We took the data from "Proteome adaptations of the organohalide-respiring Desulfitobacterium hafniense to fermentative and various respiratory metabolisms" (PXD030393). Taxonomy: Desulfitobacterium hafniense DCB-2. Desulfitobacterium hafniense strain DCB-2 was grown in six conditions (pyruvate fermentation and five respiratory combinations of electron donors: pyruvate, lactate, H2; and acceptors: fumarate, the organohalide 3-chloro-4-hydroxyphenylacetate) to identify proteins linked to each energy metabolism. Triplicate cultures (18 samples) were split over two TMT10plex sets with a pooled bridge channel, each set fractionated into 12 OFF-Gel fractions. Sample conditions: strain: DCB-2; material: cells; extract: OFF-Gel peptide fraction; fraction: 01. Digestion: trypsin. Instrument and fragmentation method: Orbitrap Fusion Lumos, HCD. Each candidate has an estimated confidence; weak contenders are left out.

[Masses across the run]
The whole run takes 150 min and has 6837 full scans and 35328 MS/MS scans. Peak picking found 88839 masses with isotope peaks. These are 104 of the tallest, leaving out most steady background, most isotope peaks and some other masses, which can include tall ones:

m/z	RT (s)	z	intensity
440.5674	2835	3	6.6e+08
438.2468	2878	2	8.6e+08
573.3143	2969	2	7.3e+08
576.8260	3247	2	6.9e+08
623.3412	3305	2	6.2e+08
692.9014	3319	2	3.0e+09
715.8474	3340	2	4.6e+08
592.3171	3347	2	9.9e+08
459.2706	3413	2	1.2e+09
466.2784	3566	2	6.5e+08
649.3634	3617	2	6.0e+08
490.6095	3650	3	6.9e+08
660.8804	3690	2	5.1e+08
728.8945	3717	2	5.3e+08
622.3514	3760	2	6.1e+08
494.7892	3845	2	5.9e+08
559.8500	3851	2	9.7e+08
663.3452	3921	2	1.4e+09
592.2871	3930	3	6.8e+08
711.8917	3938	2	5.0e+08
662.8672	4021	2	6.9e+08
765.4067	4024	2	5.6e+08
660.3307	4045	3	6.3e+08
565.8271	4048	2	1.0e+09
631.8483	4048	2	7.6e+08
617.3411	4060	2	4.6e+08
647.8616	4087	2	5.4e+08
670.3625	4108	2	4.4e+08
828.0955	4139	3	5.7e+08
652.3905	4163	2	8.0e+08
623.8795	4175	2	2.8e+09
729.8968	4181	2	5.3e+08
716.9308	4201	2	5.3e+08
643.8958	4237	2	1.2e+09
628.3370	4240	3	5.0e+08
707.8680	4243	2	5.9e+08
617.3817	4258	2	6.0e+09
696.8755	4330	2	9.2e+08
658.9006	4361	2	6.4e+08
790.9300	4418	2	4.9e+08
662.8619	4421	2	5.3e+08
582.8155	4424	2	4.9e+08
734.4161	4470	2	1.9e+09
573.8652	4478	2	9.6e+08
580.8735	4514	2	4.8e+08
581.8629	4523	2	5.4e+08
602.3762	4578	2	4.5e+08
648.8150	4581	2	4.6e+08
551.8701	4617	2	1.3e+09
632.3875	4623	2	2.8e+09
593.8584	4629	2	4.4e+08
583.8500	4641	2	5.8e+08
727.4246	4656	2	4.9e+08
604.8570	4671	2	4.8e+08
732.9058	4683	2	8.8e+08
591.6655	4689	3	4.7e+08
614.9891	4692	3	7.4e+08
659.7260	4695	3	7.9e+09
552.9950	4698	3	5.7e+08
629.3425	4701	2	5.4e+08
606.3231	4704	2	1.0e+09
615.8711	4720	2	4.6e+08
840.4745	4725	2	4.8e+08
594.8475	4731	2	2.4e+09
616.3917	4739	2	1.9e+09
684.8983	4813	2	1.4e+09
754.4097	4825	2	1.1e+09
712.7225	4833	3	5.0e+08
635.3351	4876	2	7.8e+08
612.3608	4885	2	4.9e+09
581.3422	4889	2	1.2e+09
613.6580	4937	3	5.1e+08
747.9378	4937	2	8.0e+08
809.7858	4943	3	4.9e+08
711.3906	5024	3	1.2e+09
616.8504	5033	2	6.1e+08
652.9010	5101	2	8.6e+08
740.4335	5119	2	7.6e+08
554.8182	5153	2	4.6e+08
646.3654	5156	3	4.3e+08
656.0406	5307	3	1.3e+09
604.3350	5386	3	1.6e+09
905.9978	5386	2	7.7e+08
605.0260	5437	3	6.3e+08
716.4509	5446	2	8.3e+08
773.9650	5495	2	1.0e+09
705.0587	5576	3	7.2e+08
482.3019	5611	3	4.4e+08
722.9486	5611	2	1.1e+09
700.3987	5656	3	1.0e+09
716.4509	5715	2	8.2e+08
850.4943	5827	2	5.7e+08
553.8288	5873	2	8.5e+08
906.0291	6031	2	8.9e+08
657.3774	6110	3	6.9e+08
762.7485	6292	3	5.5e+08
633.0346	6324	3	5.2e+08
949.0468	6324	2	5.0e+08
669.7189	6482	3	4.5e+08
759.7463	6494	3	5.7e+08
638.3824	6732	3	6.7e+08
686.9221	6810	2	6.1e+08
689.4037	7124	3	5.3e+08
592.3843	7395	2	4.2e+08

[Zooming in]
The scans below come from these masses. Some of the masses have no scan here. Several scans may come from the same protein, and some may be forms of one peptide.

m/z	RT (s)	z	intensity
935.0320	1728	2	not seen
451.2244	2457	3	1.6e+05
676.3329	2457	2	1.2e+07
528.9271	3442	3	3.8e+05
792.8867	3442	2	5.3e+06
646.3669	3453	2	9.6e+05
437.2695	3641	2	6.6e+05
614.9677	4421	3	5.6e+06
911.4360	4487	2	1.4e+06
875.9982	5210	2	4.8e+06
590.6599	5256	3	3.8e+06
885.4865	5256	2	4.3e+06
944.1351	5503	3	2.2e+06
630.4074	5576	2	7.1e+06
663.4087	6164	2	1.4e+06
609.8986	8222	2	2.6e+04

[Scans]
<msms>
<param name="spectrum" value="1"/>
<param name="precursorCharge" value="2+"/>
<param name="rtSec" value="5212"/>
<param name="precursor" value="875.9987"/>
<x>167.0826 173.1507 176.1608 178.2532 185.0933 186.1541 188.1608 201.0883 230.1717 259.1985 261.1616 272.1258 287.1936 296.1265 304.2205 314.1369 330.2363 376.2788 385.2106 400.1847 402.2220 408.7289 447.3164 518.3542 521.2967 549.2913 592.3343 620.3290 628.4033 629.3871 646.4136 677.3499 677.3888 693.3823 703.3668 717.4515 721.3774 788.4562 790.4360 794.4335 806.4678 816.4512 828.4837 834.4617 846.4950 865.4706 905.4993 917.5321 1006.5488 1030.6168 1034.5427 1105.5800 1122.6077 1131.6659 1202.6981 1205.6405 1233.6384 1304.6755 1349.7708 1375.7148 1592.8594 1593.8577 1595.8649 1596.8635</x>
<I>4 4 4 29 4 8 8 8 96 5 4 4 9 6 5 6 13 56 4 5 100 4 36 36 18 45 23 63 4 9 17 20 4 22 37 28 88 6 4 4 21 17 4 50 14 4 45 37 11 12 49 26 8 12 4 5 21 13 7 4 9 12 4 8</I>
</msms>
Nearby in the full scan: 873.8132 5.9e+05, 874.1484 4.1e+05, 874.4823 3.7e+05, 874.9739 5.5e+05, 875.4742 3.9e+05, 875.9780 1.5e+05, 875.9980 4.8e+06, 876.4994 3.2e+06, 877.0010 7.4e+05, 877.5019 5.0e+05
Peaks accounted for: y1 at 376.28 | y2 at 447.32 | y3 at 518.35 | y4 at 646.41 | y5 at 717.45 | y6 at 846.50 | y7 at 917.53 | y8 at 1030.62 | y9 at 1131.67 | y10 at 1202.70 | y11 at 1349.77 | b1 at 287.19 | b2 at 402.22 | b3 at 549.29 | b4 at 620.33 | b5 at 721.38 | b6 at 834.46 | b7 at 905.50 | b8 at 1034.54 | b9 at 1105.58 | b10 at 1233.64 | b11 at 1304.68 | b12 at 1375.71 | y4-H2O at 628.40 | y4-NH3 at 629.39 | y6-H2O at 828.48 | b5-H2O at 703.37 | b6-H2O at 816.45 | a1 at 259.20 | a3 at 521.30 | a4 at 592.33 | a5 at 693.38 | a6 at 806.47 | a8 at 1006.55 | a10 at 1205.64 | int AE at 201.09 | int AEA at 272.13 | int IAEA at 385.21 | int AEAQ at 400.18 | cleaved tag at 230.17
Possible peptides:
1. (tmt)-GDFATIAEAQAAK(tmt), 0.99

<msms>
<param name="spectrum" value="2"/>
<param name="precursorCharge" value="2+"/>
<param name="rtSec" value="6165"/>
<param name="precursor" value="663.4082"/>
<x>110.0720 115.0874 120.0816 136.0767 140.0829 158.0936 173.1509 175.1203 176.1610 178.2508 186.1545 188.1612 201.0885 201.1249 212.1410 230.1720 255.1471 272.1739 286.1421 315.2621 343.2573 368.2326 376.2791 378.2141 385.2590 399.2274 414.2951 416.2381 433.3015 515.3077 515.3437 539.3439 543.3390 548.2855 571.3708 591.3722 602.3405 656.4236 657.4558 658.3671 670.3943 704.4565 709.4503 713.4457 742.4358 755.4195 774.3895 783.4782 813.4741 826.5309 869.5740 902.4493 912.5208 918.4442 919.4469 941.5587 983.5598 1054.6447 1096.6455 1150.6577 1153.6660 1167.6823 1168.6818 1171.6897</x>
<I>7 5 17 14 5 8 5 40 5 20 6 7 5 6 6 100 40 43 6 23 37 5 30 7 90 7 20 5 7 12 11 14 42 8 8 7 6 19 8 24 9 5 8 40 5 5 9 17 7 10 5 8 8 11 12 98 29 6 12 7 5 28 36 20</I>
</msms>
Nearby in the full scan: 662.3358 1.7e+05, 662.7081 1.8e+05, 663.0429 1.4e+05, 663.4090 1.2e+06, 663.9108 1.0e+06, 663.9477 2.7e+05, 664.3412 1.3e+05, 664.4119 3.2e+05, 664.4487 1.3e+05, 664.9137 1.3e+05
Peaks accounted for: y1 at 175.12 | y2 at 272.17 | y3 at 385.26 | y6 at 670.39 | y7 at 783.48 | y8 at 912.52 | y9 at 983.56 | b1 at 343.26 | b2 at 414.30 | b3 at 543.34 | b4 at 656.42 | b5 at 713.45 | b6 at 826.53 | b7 at 941.56 | b8 at 1054.64 | y1-NH3 at 158.09 | y2-NH3 at 255.15 | y3-NH3 at 368.23 | a1 at 315.26 | a3 at 515.34 | int AE at 201.09 | int GID at 286.14 | int LGID at 399.23 | cleaved tag at 230.17
Possible peptides:
1. (tmt)-LAELGIDIPR, 0.99

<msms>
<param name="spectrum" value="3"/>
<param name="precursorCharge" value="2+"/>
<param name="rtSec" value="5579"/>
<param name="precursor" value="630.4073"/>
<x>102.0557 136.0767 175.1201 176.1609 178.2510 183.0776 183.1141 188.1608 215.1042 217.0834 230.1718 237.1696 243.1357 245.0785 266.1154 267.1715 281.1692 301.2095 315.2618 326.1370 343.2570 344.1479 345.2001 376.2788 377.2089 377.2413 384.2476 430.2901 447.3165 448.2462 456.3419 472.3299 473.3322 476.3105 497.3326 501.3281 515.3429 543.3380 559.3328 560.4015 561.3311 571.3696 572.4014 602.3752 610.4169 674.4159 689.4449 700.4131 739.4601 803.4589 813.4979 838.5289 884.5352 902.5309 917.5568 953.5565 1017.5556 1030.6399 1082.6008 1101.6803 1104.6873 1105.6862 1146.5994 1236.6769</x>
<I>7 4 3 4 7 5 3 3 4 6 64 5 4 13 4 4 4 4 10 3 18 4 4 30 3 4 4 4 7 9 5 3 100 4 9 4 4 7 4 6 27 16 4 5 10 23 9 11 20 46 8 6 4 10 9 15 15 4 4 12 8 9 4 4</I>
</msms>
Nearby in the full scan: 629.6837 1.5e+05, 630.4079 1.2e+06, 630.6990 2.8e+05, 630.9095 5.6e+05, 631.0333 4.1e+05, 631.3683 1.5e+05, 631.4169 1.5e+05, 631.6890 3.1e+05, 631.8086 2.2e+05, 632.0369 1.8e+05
Peaks accounted for: y1 at 376.28 | y2 at 447.32 | y3 at 560.40 | y4 at 689.44 | y6 at 917.56 | b1 at 343.26 | b2 at 456.34 | b3 at 571.37 | b4 at 700.41 | b5 at 813.50 | b6 at 884.54 | y2-NH3 at 430.29 | a1 at 315.26 | imm E at 102.06 | cleaved tag at 230.17
Possible peptides:
1. (tmt)-LIDELAK(tmt), 0.98
Looks chimeric with: (tmt)-M(ox)ALLEVDEATVPK(tmt)/3 at m/z 630.70, with b2 at 448.25 | y2 at 473.33 | b3 at 561.33 | y3 at 572.40 | b4 at 674.42 | b5 at 803.46 | b6 at 902.53 | b7 at 1017.56 | b8 at 1146.60

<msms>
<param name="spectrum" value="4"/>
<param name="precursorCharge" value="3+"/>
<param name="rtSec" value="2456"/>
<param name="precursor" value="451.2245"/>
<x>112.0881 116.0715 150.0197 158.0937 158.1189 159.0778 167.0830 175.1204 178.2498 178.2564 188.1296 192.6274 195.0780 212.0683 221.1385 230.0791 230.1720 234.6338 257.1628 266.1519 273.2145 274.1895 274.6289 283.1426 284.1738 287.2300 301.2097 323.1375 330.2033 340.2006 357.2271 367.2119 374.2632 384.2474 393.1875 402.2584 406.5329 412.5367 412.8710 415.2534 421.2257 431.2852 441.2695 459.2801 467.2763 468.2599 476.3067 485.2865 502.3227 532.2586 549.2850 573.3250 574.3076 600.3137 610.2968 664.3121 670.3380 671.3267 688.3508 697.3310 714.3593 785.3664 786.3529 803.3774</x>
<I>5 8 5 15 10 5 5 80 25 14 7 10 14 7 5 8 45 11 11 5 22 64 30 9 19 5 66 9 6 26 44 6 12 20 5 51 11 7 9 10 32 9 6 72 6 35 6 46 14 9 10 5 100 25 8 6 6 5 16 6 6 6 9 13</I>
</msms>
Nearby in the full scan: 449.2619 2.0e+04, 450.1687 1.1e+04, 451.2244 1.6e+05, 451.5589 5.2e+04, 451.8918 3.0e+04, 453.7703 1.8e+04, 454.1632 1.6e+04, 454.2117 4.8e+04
Peaks accounted for: y1 at 175.12 | y2 at 274.19 | y3 at 421.23 | y4 at 549.29 | y5 at 664.31 | b1 at 301.21 | b2 at 402.26 | b3 at 459.28 | b4 at 574.31 | b5 at 688.35 | b6 at 803.38 | y1-NH3 at 158.09 | y2-NH3 at 257.16 | y3-CH4SO at 357.23 | y4-CH4SO at 485.29 | y4-NH3 at 532.26 | y5-CH4SO at 600.31 | y6-CH4SO at 714.36 | b2-H2O at 384.25 | b3-H2O at 441.27 | b5-H2O at 670.34 | b5-NH3 at 671.33 | b6-H2O at 785.37 | b6-NH3 at 786.35 | a1 at 273.21 | a2 at 374.26 | a3 at 431.29 | int TG at 159.08 | int DN at 230.08 | imm R-NH3 at 112.09 | cleaved tag at 230.17
Possible peptides:
1. (tmt)-ATGDNDQM(ox)VR, 0.99

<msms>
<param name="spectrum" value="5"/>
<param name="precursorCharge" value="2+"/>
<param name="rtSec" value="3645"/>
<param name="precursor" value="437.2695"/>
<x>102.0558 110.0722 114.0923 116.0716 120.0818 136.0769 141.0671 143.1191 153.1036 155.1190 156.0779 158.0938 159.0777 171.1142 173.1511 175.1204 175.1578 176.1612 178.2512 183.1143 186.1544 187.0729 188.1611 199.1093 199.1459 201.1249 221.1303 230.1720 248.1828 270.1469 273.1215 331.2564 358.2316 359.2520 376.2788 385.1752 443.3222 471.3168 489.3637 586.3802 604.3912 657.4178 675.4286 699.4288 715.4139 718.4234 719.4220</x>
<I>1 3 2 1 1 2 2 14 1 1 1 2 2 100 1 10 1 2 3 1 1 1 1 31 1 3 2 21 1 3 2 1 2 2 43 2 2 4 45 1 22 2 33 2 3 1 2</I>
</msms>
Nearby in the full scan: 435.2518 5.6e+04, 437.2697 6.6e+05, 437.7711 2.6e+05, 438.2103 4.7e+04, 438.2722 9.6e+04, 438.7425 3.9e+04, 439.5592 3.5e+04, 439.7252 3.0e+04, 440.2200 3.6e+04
Peaks accounted for: no assignments
Possible peptides: none found

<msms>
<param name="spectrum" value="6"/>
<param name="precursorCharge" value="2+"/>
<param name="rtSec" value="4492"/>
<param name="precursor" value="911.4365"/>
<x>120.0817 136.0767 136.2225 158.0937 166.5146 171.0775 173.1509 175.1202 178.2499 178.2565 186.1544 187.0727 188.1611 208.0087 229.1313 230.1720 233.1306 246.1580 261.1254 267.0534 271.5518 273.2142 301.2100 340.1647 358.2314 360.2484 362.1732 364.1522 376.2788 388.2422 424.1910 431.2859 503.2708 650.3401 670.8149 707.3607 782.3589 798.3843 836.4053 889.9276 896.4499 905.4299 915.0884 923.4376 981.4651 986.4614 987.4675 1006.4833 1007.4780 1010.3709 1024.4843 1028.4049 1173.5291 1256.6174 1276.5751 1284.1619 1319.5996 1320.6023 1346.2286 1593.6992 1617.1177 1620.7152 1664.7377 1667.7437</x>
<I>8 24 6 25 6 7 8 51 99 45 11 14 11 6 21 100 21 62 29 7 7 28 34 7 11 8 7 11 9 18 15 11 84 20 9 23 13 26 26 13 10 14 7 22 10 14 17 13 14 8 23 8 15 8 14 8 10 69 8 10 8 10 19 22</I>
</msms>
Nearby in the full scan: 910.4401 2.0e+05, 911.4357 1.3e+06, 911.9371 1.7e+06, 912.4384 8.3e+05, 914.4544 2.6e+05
Peaks accounted for: y1 at 175.12 | y2 at 246.16 | y6 at 798.38 | y8 at 986.46 | y11 at 1319.60 | b1 at 301.21 | b2 at 388.24 | b3 at 503.27 | b4 at 650.34 | b5 at 707.36 | b6 at 836.41 | b7 at 923.44 | b8 at 1024.48 | y1-NH3 at 158.09 | y2-NH3 at 229.13 | b7-H2O at 905.43 | b8-H2O at 1006.48 | a1 at 273.21 | a2 at 360.25 | int GE at 187.07 | int PY-CO at 233.13 | int PY at 261.13 | int TPY at 362.17 | int YEA at 364.15 | int PYY at 424.19 | imm F at 120.08 | imm Y at 136.08 | cleaved tag at 230.17 | y8 13C at 987.47 | b8-H2O 13C at 1007.48
Possible peptides:
1. (tmt)-ASDFGESTPYYEAR, 0.99

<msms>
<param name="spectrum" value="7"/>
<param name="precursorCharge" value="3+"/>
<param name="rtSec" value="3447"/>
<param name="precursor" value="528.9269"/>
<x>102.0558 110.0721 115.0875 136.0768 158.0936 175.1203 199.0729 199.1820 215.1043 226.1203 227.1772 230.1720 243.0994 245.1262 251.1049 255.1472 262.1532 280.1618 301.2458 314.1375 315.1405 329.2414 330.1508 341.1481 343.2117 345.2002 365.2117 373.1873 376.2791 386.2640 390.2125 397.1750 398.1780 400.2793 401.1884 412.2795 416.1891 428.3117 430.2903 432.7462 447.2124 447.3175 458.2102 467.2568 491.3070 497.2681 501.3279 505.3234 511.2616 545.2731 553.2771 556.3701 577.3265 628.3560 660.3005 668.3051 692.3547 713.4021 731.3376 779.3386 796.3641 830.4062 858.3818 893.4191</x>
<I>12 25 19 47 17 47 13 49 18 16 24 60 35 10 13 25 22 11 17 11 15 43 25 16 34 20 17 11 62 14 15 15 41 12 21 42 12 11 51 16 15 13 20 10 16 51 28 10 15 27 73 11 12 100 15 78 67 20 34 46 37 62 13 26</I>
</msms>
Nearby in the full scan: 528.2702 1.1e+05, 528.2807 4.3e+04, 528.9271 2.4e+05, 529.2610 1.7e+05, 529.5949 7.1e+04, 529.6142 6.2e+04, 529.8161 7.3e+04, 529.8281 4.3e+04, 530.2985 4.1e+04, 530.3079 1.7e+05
Peaks accounted for: y1 at 175.12 | y2 at 262.15 | y3 at 390.21 | y4 at 553.28 | y5 at 668.31 | y6 at 796.36 | y7 at 893.42 | y7++ at 447.21 | b1 at 329.24 | b2 at 430.29 | b3 at 577.33 | b4 at 692.35 | y1-NH3 at 158.09 | y2-NH3 at 245.13 | y3-NH3 at 373.19 | y6-NH3 at 779.34 | b2-H2O at 412.28 | b4-CH4SO at 628.36 | a1 at 301.25 | int DPQ at 341.15 | imm Y at 136.08 | cleaved tag at 230.17
Possible peptides:
1. (tmt)-VTM(ox)DPQDYQSR, 0.99

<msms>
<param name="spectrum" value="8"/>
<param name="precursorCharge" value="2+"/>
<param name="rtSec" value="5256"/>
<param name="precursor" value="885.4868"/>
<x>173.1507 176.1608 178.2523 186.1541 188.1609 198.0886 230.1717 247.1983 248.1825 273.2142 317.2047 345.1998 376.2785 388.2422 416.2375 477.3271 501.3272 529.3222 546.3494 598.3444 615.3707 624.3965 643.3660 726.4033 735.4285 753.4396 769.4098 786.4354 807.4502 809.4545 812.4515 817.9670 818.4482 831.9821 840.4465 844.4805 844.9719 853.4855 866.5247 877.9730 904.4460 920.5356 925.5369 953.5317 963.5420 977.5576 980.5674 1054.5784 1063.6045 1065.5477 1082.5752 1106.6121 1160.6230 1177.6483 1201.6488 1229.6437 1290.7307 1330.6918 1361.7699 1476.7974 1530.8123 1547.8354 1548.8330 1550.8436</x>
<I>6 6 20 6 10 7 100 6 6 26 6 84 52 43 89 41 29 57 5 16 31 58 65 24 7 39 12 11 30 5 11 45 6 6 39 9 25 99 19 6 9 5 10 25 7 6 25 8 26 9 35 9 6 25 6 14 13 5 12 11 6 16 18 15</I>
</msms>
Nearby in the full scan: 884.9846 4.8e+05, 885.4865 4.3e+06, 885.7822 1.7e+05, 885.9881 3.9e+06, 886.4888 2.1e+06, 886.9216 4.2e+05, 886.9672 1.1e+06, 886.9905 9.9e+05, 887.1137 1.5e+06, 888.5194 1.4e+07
Peaks accounted for: y1 at 376.28 | y2 at 477.33 | y3 at 624.40 | y4 at 753.44 | y5 at 866.52 | y6 at 980.57 | b1 at 345.20 | b2 at 416.24 | b3 at 529.32 | b4 at 643.37 | b6 at 904.45 | y4-H2O at 735.43 | y6-NH3 at 963.54 | y7-CH4SO at 1063.60 | y8-CH4SO at 1177.65 | y9-CH4SO at 1290.73 | y10-CH4SO at 1361.77 | b5-CH4SO at 726.40 | b6-CH4SO at 840.45 | b7-CH4SO at 953.53 | b8-CH4SO at 1082.58 | b9-CH4SO at 1229.64 | b10-CH4SO at 1330.69 | a1 at 317.20 | a2 at 388.24 | a3 at 501.33 | a4 at 615.37 | parent-CH4SO++ at 853.49 | cleaved tag at 230.17
Possible peptides:
1. (tmt)-DALNM(ox)NLEFTK(tmt), 0.99

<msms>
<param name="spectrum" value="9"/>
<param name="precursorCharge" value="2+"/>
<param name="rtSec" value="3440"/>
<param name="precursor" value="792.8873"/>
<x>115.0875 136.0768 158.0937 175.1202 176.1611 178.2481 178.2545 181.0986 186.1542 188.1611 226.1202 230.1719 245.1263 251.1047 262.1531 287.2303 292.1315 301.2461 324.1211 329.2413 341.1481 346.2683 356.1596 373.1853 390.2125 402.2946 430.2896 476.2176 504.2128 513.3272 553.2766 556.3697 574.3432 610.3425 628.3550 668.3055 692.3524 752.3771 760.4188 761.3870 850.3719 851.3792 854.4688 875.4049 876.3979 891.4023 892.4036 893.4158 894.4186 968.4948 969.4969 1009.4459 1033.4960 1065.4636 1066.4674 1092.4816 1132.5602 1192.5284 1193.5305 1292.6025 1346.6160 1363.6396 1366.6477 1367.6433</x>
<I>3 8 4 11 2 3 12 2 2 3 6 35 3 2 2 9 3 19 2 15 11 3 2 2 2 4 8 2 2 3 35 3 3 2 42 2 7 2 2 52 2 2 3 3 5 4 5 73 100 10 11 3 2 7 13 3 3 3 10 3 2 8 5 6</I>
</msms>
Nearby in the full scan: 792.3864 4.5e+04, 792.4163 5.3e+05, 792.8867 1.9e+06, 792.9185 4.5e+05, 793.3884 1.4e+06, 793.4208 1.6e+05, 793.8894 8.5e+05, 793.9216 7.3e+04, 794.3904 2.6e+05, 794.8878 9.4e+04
Same neutral mass as scan 7, at another charge and at about the same time. The peaks in common include scan 7's b2, b4, y1, y2, y3, y4, y5 and y7.
Peaks accounted for: y1 at 175.12 | y2 at 262.15 | y3 at 390.21 | y4 at 553.28 | y5 at 668.31 | y7 at 893.42 | b1 at 329.24 | b2 at 430.29 | b4 at 692.35 | y1-NH3 at 158.09 | y2-NH3 at 245.13 | y3-NH3 at 373.19 | y7-H2O at 875.40 | y7-NH3 at 876.40 | y10-CH4SO at 1192.53 | b3-CH4SO at 513.33 | b4-CH4SO at 628.36 | b7-CH4SO at 968.49 | a1 at 301.25 | a2 at 402.29 | int DPQ at 341.15 | int PQDY at 504.21 | imm Y at 136.08 | cleaved tag at 230.17 | b7-CH4SO 13C at 969.50
Possible peptides:
1. (tmt)-VTM(ox)DPQDYQSR, 0.99

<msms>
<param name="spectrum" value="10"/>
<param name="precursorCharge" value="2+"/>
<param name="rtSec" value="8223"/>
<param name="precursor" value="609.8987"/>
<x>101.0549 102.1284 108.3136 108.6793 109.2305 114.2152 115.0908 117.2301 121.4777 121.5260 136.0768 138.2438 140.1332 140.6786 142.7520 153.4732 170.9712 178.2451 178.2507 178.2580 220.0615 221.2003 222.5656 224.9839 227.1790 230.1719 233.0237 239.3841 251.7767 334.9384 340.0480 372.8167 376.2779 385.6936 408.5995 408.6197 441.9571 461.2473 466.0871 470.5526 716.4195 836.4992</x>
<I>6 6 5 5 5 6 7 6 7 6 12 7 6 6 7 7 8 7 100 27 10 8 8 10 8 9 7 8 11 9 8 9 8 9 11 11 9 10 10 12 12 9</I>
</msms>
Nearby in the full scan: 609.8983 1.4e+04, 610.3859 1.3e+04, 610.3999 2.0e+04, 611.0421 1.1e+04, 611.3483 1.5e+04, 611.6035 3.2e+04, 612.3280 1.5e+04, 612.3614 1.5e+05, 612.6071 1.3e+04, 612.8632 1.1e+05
Peaks accounted for: no assignments
Possible peptides: unidentified

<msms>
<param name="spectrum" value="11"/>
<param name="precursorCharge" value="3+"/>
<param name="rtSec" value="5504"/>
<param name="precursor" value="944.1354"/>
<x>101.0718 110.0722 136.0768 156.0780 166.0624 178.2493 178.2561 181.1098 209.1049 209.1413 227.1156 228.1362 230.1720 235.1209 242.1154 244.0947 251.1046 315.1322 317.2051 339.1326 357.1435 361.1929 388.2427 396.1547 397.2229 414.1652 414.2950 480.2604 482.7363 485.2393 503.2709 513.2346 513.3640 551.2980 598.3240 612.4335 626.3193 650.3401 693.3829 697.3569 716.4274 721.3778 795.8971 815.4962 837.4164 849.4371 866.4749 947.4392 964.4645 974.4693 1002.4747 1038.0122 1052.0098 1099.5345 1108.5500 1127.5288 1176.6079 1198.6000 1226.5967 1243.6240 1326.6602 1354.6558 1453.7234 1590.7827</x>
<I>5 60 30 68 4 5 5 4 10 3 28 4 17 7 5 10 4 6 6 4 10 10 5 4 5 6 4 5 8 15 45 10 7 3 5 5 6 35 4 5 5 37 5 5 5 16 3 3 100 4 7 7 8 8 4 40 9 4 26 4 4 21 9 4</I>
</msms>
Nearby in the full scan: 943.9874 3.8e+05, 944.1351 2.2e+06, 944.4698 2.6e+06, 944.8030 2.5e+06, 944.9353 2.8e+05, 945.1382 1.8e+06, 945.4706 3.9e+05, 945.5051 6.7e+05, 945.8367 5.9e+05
Peaks accounted for: y1 at 156.08 | y2 at 227.12 | y4 at 397.22 | b1 at 317.21 | b2 at 388.24 | b3 at 503.27 | b4 at 650.34 | b5 at 721.38 | b6 at 849.44 | b7 at 964.46 | b8 at 1127.53 | b9 at 1226.60 | b10 at 1354.66 | b11 at 1453.72 | b12 at 1590.78 | b12++ at 795.90 | b17++ at 1002.47 | b18++ at 1052.01 | b19++ at 1108.55 | y2-H2O at 209.10 | y5-CH4SO at 480.26 | y6-CH4SO at 551.30 | y13-CH4SO at 1176.61 | b7-NH3 at 947.44 | a5 at 693.38 | a8 at 1099.53 | a9 at 1198.60 | a10 at 1326.66 | int VQ at 228.14 | int HP at 235.12 | int PGS at 242.12 | int QD at 244.09 | int AQD at 315.13 | int PGSD at 357.14 | int PGSDG at 414.17 | int PGSDGV at 513.23 | imm Q at 101.07 | imm H at 110.07 | imm Y at 136.08 | cleaved tag at 230.17
Possible peptides:
1. (tmt)-SADFAQDYVQVHPGSDGVLAM(ox)GIAH, 0.99

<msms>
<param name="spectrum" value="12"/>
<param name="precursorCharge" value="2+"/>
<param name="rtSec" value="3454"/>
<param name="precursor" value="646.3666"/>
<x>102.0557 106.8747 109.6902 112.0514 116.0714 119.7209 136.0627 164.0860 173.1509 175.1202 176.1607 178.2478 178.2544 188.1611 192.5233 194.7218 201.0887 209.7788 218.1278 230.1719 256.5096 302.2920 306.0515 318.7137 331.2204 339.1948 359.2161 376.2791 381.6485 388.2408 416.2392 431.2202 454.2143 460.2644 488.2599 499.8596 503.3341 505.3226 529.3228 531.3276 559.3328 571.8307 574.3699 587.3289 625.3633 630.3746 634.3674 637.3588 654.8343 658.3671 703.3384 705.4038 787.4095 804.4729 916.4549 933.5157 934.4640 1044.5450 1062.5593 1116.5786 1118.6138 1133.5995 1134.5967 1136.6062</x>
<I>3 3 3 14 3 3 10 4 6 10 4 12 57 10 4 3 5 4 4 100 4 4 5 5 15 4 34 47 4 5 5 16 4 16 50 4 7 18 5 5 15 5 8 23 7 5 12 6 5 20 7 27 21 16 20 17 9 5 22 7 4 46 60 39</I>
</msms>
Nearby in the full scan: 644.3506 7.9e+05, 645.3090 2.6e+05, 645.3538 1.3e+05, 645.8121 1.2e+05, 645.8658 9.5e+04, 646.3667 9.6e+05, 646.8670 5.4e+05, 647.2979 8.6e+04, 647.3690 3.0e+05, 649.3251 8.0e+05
Peaks accounted for: y1 at 376.28 | y2 at 505.32 | y3 at 634.37 | y4 at 705.40 | y5 at 804.47 | y6 at 933.52 | b1 at 359.22 | b2 at 488.26 | b3 at 587.33 | b4 at 658.37 | b5 at 787.41 | b6 at 916.45 | a1 at 331.22 | a2 at 460.26 | a3 at 559.33 | a4 at 630.37 | parent-H2O++ at 637.36 | imm E at 102.06 | cleaved tag at 230.17
Possible peptides:
1. (tmt)-EEVAEEK(tmt), 0.99

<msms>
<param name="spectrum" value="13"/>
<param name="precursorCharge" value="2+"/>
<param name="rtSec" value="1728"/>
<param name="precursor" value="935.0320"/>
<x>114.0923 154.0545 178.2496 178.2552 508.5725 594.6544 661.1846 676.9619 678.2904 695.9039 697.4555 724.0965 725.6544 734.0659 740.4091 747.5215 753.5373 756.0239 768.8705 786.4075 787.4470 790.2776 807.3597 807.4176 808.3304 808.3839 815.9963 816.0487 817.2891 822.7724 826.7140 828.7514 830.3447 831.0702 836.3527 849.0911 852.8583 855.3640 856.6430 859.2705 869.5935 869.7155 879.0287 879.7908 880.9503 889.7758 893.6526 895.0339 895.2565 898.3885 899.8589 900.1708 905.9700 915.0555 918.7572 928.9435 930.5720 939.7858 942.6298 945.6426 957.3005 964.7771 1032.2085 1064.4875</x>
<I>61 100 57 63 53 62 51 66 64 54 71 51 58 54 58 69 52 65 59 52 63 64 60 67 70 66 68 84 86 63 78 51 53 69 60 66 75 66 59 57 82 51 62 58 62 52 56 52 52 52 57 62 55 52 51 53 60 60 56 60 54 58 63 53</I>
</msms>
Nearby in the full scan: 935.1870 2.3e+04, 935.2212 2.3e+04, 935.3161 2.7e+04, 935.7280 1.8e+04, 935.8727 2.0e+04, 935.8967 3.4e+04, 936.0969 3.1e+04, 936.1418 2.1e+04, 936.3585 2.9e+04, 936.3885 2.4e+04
Peaks accounted for: no assignments
Possible peptides: unidentified

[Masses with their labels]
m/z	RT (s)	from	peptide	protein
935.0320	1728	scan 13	not assigned	-
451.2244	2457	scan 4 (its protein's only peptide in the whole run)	(tmt)-ATGDNDQM(ox)VR	Inner-membrane translocator (B8FWQ5) (rests on one peptide)
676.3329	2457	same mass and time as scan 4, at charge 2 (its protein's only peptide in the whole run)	(tmt)-ATGDNDQM(ox)VR	Inner-membrane translocator (B8FWQ5) (rests on one peptide)
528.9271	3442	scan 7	(tmt)-VTM(ox)DPQDYQSR	Trimethylamine-N-oxide reductase (Cytochrome c) (B8G0H6)
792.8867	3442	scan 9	(tmt)-VTM(ox)DPQDYQSR	Trimethylamine-N-oxide reductase (Cytochrome c) (B8G0H6)
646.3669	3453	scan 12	(tmt)-EEVAEEK(tmt)	mscL
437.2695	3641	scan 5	not assigned	-
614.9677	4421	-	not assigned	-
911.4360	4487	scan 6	(tmt)-ASDFGESTPYYEAR	Trimethylamine-N-oxide reductase (Cytochrome c) (B8G0H6)
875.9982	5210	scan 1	(tmt)-GDFATIAEAQAAK(tmt)	mscL
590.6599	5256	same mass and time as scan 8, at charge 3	(tmt)-DALNM(ox)NLEFTK(tmt)	Trimethylamine-N-oxide reductase (Cytochrome c) (B8G0H6)
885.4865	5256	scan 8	(tmt)-DALNM(ox)NLEFTK(tmt)	Trimethylamine-N-oxide reductase (Cytochrome c) (B8G0H6)
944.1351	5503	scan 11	(tmt)-SADFAQDYVQVHPGSDGVLAM(ox)GIAH	Trimethylamine-N-oxide reductase (Cytochrome c) (B8G0H6)
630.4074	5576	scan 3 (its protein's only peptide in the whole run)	(tmt)-LIDELAK(tmt)	DUF2200 domain-containing protein (B8FYJ1) (rests on one peptide)
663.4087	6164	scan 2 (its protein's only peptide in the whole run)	(tmt)-LAELGIDIPR	4Fe-4S ferredoxin iron-sulfur binding domain protein (B8FRA1) (rests on one peptide)
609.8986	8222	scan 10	not assigned	-

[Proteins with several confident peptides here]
- Scans 1 and 12: 2 peptides of Large-conductance mechanosensitive channel (mscL, B8FTI4). These scans cover residues 62-74 and 115-121 of its 150 residues.
- Scans 6, 7, 8, 9 and 11: 4 peptides of Trimethylamine-N-oxide reductase (Cytochrome c) (Dhaf_4918, B8G0H6). These scans cover residues 200-224, 335-345, 541-551 and 646-659 of its 668 residues.